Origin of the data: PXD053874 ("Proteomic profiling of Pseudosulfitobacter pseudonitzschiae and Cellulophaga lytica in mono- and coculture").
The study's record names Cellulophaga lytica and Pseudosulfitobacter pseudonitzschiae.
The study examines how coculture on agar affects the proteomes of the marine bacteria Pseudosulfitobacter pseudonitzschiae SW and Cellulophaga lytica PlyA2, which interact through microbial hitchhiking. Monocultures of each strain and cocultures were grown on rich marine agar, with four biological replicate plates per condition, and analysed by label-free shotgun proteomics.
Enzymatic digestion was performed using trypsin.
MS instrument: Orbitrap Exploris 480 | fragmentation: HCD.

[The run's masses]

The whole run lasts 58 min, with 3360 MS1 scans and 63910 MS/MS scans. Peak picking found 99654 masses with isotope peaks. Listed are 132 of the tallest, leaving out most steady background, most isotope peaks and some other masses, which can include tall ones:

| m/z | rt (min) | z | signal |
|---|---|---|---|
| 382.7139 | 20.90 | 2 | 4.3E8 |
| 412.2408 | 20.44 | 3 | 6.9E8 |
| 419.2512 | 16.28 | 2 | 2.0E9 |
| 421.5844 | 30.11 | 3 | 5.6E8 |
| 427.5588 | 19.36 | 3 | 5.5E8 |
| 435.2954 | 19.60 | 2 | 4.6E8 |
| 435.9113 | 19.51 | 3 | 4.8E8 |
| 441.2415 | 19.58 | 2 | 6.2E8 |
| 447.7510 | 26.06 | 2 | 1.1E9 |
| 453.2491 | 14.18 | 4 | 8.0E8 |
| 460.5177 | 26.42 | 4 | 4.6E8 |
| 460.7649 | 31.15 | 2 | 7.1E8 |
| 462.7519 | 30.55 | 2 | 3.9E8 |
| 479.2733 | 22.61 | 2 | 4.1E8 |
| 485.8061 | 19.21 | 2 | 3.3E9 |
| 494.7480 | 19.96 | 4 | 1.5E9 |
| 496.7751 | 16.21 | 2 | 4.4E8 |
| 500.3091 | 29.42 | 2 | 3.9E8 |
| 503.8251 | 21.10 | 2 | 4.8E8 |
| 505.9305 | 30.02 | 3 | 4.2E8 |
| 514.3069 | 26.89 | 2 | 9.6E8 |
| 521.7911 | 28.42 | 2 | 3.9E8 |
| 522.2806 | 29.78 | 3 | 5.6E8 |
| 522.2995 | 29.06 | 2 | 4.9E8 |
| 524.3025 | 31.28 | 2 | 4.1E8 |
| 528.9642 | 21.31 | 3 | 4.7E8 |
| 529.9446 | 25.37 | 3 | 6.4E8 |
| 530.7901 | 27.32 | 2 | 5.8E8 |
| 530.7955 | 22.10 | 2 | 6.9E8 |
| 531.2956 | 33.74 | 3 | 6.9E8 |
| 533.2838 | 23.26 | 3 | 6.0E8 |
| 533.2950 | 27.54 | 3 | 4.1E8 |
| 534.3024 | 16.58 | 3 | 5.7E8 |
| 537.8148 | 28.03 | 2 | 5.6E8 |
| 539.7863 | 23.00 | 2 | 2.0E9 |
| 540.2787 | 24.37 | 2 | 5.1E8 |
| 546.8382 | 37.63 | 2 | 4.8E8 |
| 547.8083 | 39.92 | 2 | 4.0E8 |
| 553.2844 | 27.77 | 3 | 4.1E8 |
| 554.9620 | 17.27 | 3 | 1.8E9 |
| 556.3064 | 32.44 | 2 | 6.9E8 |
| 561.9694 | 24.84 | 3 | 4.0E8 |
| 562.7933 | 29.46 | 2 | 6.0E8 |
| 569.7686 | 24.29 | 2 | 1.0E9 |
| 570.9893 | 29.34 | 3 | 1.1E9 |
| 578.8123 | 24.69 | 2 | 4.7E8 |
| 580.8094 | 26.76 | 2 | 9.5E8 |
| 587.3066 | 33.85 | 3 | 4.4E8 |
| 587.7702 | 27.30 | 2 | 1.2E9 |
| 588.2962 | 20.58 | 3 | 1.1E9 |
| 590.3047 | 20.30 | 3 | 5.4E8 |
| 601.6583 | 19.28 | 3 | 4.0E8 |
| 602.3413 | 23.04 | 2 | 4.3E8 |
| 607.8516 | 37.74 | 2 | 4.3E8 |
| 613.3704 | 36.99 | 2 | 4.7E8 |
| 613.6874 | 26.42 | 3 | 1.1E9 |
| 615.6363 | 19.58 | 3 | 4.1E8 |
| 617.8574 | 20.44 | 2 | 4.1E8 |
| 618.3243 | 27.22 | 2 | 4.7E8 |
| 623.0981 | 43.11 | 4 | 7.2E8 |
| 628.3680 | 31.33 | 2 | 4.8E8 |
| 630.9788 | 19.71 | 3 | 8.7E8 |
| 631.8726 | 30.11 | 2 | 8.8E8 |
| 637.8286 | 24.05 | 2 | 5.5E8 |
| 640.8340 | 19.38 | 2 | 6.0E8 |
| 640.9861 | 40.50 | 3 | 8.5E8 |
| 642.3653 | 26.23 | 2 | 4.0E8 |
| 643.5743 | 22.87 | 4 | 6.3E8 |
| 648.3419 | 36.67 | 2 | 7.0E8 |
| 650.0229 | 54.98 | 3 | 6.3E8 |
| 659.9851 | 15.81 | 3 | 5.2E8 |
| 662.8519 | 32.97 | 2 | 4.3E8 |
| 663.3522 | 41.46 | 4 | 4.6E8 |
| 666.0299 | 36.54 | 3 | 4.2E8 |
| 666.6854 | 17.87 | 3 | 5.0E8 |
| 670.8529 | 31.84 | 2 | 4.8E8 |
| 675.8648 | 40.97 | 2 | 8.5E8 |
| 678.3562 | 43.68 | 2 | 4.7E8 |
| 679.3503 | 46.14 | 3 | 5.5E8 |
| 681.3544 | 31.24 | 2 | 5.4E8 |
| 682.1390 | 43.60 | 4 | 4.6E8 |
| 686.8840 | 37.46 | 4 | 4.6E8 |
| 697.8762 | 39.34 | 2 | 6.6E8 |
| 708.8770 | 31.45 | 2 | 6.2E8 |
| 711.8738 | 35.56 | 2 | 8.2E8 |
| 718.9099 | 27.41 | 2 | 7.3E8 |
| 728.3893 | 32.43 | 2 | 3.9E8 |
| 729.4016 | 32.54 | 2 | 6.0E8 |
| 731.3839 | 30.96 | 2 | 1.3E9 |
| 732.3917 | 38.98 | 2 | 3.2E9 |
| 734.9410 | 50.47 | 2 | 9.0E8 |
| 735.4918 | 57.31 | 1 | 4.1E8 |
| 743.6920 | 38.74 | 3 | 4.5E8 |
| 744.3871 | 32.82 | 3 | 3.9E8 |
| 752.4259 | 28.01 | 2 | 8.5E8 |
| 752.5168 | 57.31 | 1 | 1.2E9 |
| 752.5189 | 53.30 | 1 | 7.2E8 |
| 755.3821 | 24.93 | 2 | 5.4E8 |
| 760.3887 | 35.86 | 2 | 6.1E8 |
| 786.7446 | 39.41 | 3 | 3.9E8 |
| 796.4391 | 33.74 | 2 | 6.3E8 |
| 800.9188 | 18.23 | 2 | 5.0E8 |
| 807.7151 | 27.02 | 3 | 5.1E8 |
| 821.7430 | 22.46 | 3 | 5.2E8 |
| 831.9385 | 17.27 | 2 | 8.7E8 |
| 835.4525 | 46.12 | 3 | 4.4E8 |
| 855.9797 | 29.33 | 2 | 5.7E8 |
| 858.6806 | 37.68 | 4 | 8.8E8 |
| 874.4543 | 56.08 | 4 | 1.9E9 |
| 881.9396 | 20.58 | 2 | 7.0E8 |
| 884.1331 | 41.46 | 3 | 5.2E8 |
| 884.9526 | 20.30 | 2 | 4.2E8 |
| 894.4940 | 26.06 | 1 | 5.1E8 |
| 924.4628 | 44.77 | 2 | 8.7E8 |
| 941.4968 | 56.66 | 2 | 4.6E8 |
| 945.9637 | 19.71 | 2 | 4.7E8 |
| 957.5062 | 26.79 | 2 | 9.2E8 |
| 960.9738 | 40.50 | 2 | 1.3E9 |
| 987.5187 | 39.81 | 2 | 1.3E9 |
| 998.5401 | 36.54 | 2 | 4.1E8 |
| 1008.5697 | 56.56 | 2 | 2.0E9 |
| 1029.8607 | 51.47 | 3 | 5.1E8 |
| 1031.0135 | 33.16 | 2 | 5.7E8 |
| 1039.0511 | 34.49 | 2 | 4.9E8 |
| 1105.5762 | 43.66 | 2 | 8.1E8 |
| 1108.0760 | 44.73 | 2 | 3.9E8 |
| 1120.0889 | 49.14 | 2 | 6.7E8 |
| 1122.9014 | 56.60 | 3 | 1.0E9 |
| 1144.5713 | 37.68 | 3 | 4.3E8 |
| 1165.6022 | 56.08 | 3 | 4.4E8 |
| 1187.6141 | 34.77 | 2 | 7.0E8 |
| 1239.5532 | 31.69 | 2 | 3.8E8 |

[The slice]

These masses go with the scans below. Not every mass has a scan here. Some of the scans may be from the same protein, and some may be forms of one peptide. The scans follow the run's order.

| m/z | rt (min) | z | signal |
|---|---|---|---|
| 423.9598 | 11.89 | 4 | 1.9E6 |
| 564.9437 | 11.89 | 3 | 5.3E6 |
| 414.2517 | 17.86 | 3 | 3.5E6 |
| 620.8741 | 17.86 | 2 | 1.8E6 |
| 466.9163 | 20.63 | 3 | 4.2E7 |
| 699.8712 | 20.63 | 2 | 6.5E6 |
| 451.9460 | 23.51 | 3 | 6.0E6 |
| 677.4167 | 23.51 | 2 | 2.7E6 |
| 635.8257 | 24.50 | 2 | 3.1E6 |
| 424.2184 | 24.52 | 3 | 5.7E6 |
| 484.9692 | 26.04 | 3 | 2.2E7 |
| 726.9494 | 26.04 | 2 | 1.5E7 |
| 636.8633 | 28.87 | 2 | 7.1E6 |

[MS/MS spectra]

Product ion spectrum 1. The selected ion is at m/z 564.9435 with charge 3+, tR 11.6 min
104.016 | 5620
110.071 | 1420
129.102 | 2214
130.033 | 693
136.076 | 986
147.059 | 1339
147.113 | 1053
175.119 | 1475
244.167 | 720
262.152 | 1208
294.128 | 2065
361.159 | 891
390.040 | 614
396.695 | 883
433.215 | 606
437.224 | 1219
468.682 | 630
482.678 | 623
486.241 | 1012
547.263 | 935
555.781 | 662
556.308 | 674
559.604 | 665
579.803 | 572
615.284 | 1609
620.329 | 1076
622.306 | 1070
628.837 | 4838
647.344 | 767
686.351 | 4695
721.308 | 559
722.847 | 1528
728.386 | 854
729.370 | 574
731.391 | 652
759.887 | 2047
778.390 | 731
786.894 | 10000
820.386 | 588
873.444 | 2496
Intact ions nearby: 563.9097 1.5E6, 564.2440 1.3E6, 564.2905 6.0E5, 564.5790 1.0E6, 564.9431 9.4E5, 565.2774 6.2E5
Candidates:
1. C[+71.0371]FDQRVPEETNRK (90%)
What each peak is:
* 147.113 = y1
* 647.344 = y5
* 873.444 = y7
* 437.224 = y7^2
* 628.837 = y10^2
* 686.351 = y11^2
* 759.887 = y12^2
* 721.308 = b5
* 361.159 = b5^2
* 820.386 = b6
* 129.102 = y1-18
* 620.329 = y10-17^2
* 147.059 = a1
* 294.128 = a2
* 547.263 = FDQR internal

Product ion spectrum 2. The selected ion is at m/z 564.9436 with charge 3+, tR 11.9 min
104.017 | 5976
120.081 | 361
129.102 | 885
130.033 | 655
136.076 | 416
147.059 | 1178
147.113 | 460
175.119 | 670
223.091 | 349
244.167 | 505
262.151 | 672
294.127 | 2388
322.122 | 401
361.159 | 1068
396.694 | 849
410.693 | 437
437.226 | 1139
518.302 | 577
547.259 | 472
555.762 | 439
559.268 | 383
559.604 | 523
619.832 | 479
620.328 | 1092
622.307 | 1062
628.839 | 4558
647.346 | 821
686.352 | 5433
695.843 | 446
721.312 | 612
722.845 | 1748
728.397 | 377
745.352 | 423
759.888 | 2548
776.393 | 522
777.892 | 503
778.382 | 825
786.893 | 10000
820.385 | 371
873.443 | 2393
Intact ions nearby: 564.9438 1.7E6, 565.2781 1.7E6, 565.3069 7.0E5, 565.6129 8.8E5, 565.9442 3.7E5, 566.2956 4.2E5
Same precursor as scan 1 and at about the same time. Shared peaks include scan 1's b6, y1, y5, y7, y7^2, y10^2, y11^2 and y12^2.
Candidates:
1. C[+71.0371]FDQRVPEETNRK (90%)
What each peak is:
* 147.113 = y1
* 518.302 = y4
* 647.346 = y5
* 776.393 = y6
* 873.443 = y7
* 437.226 = y7^2
* 628.839 = y10^2
* 686.352 = y11^2
* 759.888 = y12^2
* 322.122 = b2
* 721.312 = b5
* 361.159 = b5^2
* 820.385 = b6
* 410.693 = b6^2
* 129.102 = y1-18
* 619.832 = y10-18^2
* 620.328 = y10-17^2
* 147.059 = a1
* 294.127 = a2
* 559.268 = p-17^3
* 547.259 = FDQR internal
* 120.081 = immonium F
* 559.604 = p-17^3 iso1

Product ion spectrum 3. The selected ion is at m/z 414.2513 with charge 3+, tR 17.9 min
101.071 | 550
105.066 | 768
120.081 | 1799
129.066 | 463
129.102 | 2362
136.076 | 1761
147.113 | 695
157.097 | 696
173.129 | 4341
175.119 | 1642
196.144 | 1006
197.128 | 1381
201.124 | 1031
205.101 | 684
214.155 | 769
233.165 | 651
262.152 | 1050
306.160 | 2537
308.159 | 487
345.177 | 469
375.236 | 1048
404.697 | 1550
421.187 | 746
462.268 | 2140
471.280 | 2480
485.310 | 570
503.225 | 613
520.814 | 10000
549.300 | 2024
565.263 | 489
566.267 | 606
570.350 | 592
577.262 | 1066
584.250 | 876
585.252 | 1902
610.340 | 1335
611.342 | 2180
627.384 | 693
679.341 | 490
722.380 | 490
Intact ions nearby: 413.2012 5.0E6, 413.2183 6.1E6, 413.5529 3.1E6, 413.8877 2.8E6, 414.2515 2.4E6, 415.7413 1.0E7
Candidates:
1. TVVGTRPEIIR (99%)
What each peak is:
* 175.119 = y1
* 627.384 = y5
* 471.280 = y8^2
* 520.814 = y9^2
* 570.350 = y10^2
* 201.124 = b2
* 173.129 = a2
* 129.102 = VG-28 internal
* 157.097 = VG internal

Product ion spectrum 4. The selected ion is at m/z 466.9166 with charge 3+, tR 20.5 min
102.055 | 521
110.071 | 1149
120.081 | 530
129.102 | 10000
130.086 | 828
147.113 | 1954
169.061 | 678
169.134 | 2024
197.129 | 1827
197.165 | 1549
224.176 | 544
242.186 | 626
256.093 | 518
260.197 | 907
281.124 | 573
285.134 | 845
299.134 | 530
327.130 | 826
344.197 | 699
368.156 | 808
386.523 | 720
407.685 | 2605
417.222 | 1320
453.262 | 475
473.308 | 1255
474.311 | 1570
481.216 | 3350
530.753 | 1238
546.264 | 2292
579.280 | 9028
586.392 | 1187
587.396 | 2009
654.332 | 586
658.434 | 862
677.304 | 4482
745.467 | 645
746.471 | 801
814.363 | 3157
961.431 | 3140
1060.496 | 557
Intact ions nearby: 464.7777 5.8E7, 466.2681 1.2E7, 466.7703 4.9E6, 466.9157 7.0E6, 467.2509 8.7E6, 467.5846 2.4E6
Candidates:
1. KIPVFHMEAGNR (99%)
What each peak is:
* 417.222 = y4
* 546.264 = y5
* 677.304 = y6
* 814.363 = y7
* 407.685 = y7^2
* 961.431 = y8
* 481.216 = y8^2
* 1060.496 = y9
* 530.753 = y9^2
* 579.280 = y10^2
* 386.523 = y10^3
* 242.186 = b2
* 224.176 = b2-18
* 169.134 = PV-28 internal
* 197.129 = PV internal
* 285.134 = FH internal
* 344.197 = PVF internal
* 102.055 = immonium E
* 110.071 = immonium H
* 120.081 = immonium F

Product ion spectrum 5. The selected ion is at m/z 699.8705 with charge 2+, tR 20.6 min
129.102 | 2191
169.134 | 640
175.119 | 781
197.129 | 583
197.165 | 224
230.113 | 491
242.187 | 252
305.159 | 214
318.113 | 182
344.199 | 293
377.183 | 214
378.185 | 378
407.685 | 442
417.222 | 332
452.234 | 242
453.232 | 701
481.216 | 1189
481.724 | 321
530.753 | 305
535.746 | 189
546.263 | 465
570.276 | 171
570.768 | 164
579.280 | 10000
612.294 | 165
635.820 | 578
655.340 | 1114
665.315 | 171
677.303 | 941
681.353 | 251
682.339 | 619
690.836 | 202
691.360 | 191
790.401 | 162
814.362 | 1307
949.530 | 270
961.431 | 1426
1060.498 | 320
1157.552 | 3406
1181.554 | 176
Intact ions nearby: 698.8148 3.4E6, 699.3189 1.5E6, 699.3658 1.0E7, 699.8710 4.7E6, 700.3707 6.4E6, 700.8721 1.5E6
The same neutral mass as scan 4, in a different charge state and at about the same time. The peaks in common include scan 4's y6, y7, y7^2, y8, y8^2, y9, y9^2 and y10^2.
Candidates:
1. KIPVFHMEAGNR (99%)
What each peak is:
* 175.119 = y1
* 417.222 = y4
* 546.263 = y5
* 677.303 = y6
* 814.362 = y7
* 407.685 = y7^2
* 961.431 = y8
* 481.216 = y8^2
* 1060.498 = y9
* 530.753 = y9^2
* 1157.552 = y10
* 579.280 = y10^2
* 635.820 = y11^2
* 242.187 = b2
* 570.276 = y10-18^2
* 570.768 = y10-17^2
* 691.360 = p-17^2
* 169.134 = PV-28 internal
* 197.129 = PV internal
* 344.199 = PVF internal
* 612.294 = PVFHM internal

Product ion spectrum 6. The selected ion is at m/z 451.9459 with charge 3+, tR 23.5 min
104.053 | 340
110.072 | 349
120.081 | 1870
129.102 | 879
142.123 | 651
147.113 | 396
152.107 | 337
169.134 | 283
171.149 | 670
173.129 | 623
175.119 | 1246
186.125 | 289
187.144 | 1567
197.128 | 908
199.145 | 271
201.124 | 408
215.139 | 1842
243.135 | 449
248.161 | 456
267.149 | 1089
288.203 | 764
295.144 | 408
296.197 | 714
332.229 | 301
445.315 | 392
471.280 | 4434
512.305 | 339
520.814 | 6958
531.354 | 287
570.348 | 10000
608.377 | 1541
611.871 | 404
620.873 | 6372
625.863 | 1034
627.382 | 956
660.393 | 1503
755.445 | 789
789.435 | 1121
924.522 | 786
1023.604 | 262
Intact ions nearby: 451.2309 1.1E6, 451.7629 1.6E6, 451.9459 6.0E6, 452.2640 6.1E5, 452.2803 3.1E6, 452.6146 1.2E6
Compared with scan 3, this peptide measures about 113.08 Da heavier. Recurring here: scan 3's y1, y5, y8^2, y9^2 and y10^2.
Candidates:
1. LTVVGTRPEIIR (99%)
What each peak is:
* 175.119 = y1
* 288.203 = y2
* 627.382 = y5
* 471.280 = y8^2
* 520.814 = y9^2
* 570.348 = y10^2
* 620.873 = y11^2
* 215.139 = b2
* 924.522 = y8-17
* 1023.604 = y9-17
* 512.305 = y9-17^2
* 611.871 = y11-18^2
* 197.128 = b2-18
* 296.197 = b3-18
* 187.144 = a2
* 171.149 = VV-28 internal
* 173.129 = TV-28 internal
* 199.145 = VV internal
* 201.124 = TV internal
* 243.135 = EI internal

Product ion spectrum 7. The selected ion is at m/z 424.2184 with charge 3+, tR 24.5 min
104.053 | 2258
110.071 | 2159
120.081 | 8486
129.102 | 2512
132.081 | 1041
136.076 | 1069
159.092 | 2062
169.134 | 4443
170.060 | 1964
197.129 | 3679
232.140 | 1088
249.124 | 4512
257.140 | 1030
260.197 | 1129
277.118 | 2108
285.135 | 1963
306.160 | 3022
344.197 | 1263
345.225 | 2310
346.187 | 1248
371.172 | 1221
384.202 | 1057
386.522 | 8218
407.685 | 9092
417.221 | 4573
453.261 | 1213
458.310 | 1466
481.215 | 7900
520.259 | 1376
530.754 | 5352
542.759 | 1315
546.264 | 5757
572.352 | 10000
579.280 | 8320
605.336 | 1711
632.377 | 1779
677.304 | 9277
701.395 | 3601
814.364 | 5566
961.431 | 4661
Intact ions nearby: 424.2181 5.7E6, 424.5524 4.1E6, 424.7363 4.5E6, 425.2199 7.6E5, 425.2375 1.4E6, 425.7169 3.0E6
Against scan 5, this peptide measures about 128.09 Da lighter. Recurring here: scan 5's y5, y6, y7, y7^2, y8, y8^2, y9^2 and y10^2.
Candidates:
1. IPVFHMEAGNR (99%)
What each peak is:
* 346.187 = y3
* 417.221 = y4
* 546.264 = y5
* 677.304 = y6
* 814.364 = y7
* 407.685 = y7^2
* 961.431 = y8
* 481.215 = y8^2
* 530.754 = y9^2
* 579.280 = y10^2
* 386.522 = y10^3
* 169.134 = PV-28 internal
* 197.129 = PV internal
* 257.140 = FH-28 internal
* 285.135 = FH internal
* 344.197 = PVF internal
* 384.202 = VFH internal
* 104.053 = immonium M
* 110.071 = immonium H
* 120.081 = immonium F
Probably mixed in: FENLIGR, 2+, precursor 424.74. Ions: y2 232.140, b2 277.118, y3 345.225, y4 458.310, y5 572.352, y6 701.395

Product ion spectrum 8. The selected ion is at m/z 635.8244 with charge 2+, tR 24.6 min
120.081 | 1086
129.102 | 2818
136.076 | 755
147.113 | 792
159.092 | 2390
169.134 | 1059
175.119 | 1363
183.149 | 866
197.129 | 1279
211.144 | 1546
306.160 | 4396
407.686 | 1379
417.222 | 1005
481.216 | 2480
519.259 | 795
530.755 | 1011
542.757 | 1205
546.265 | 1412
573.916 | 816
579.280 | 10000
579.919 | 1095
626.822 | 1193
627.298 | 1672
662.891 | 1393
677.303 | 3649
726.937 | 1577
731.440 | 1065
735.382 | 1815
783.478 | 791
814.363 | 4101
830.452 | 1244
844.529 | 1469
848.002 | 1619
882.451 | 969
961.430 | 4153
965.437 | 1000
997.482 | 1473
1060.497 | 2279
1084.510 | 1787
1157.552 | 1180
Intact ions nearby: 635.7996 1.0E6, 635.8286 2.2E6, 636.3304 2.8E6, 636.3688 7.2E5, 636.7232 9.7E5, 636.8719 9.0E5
Same neutral mass as scan 7, at another charge and at about the same time. The peaks in common include scan 7's y5, y6, y7, y7^2, y8, y8^2, y9^2 and y10^2.
Candidates:
1. IPVFHMEAGNR (99%)
What each peak is:
* 175.119 = y1
* 417.222 = y4
* 546.265 = y5
* 677.303 = y6
* 814.363 = y7
* 407.686 = y7^2
* 961.430 = y8
* 481.216 = y8^2
* 1060.497 = y9
* 530.755 = y9^2
* 1157.552 = y10
* 579.280 = y10^2
* 211.144 = b2
* 183.149 = a2
* 626.822 = p-18^2
* 169.134 = PV-28 internal
* 197.129 = PV internal
* 120.081 = immonium F

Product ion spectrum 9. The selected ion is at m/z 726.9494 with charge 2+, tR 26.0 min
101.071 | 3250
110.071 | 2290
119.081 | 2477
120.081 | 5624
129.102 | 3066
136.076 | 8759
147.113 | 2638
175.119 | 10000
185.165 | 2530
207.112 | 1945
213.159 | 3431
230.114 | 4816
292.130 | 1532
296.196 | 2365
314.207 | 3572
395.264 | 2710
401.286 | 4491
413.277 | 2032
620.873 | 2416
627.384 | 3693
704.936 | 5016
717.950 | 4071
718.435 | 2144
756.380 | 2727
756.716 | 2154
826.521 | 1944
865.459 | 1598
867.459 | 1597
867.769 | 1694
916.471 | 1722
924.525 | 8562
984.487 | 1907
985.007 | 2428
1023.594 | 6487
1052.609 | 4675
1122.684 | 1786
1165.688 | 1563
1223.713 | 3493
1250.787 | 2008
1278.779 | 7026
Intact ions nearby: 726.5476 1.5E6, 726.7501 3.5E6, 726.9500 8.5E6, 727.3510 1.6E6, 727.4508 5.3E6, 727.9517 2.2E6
Relative to scan 6, this peptide measures about 99.07 Da heavier. The peaks in common include that scan's y1, y5 and y11^2. Shifted by that mass: scan 6's b2 to 314.207 (b3 here).
Candidates:
1. VLTVVGTRPEIIR (99%)
What each peak is:
* 175.119 = y1
* 401.286 = y3
* 627.384 = y5
* 620.873 = y11^2
* 213.159 = b2
* 314.207 = b3
* 413.277 = b4
* 826.521 = b8
* 1052.609 = b10
* 1165.688 = b11
* 1278.779 = b12
* 924.525 = y8-17
* 1023.594 = y9-17
* 1223.713 = y11-17
* 296.196 = b3-18
* 395.264 = b4-18
* 185.165 = a2
* 1250.787 = a12
* 717.950 = p-18^2
* 718.435 = p-17^2

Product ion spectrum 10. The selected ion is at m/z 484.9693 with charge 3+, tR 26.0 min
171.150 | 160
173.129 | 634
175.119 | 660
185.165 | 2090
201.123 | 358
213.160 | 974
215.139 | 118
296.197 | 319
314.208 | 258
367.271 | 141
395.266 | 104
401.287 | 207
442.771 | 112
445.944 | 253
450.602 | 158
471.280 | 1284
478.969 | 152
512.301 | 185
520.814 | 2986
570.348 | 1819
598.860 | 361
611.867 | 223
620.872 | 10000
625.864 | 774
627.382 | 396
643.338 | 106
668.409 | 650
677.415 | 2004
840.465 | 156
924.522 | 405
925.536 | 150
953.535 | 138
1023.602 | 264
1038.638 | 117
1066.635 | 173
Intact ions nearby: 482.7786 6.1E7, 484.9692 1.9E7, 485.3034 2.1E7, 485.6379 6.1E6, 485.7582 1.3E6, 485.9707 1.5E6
The same neutral mass as scan 9, at another charge and at about the same time. Shared peaks include that scan's b2, b3, y1, y3, y5 and y11^2.
Candidates:
1. VLTVVGTRPEIIR (99%)
What each peak is:
* 175.119 = y1
* 401.287 = y3
* 627.382 = y5
* 442.771 = y7^2
* 471.280 = y8^2
* 520.814 = y9^2
* 570.348 = y10^2
* 620.872 = y11^2
* 677.415 = y12^2
* 213.160 = b2
* 314.208 = b3
* 924.522 = y8-17
* 1023.602 = y9-17
* 512.301 = y9-17^2
* 611.867 = y11-18^2
* 668.409 = y12-18^2
* 296.197 = b3-18
* 395.266 = b4-18
* 185.165 = a2
* 478.969 = p-18^3
* 173.129 = TV-28 internal
* 201.123 = TV internal
* 215.139 = LT internal

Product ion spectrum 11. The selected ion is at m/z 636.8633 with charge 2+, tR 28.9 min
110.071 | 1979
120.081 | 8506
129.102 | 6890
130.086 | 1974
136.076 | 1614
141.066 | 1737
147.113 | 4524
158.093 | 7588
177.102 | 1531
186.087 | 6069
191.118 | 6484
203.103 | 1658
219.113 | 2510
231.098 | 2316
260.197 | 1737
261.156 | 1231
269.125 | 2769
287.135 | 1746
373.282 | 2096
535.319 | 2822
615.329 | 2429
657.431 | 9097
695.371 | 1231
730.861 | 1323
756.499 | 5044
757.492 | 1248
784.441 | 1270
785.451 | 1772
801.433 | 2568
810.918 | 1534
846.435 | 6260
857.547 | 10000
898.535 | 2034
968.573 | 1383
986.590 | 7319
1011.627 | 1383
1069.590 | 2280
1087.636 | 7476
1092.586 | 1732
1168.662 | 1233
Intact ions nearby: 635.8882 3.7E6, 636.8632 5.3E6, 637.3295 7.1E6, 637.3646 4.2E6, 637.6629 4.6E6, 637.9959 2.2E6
Candidates:
1. NATETVGNILIK (99%)
What each peak is:
* 147.113 = y1
* 260.197 = y2
* 373.282 = y3
* 657.431 = y6
* 756.499 = y7
* 857.547 = y8
* 986.590 = y9
* 1087.636 = y10
* 186.087 = b2
* 287.135 = b3
* 129.102 = y1-18
* 130.086 = y1-17
* 968.573 = y9-18
* 535.319 = y10-18^2
* 269.125 = b3-18
* 158.093 = a2
* 203.103 = TE-28 internal
* 231.098 = TE internal

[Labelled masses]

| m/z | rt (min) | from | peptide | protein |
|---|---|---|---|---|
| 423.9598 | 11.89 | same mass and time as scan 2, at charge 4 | C[+71.0371]FDQRVPEETNRK | UDP-N-acetylglucosamine 2-epimerase (F0R9V8) |
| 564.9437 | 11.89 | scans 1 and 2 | C[+71.0371]FDQRVPEETNRK | UDP-N-acetylglucosamine 2-epimerase (F0R9V8) |
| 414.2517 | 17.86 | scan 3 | TVVGTRPEIIR | UDP-N-acetylglucosamine 2-epimerase (F0R9V8) |
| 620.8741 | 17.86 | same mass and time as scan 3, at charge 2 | TVVGTRPEIIR | UDP-N-acetylglucosamine 2-epimerase (F0R9V8) |
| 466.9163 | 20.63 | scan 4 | KIPVFHMEAGNR | UDP-N-acetylglucosamine 2-epimerase (F0R9V8) |
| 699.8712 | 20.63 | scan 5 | KIPVFHMEAGNR | UDP-N-acetylglucosamine 2-epimerase (F0R9V8) |
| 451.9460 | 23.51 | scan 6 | LTVVGTRPEIIR | UDP-N-acetylglucosamine 2-epimerase (F0R9V8) |
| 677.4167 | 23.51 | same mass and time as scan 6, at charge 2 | LTVVGTRPEIIR | UDP-N-acetylglucosamine 2-epimerase (F0R9V8) |
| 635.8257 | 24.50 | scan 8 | IPVFHMEAGNR | UDP-N-acetylglucosamine 2-epimerase (F0R9V8) |
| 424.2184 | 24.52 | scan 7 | IPVFHMEAGNR | UDP-N-acetylglucosamine 2-epimerase (F0R9V8) |
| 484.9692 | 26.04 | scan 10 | VLTVVGTRPEIIR | UDP-N-acetylglucosamine 2-epimerase (F0R9V8) |
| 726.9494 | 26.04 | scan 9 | VLTVVGTRPEIIR | UDP-N-acetylglucosamine 2-epimerase (F0R9V8) |
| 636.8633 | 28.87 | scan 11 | NATETVGNILIK | UDP-N-acetylglucosamine 2-epimerase (F0R9V8) |

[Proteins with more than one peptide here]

- Scans 1, 2, 3, 4, 5, 6, 7, 8, 9, 10 and 11: 7 peptides of UDP-N-acetylglucosamine 2-epimerase (Celly_2636, F0R9V8). These scans cover residues 6-18, 70-81 and 113-137 of its 377 residues.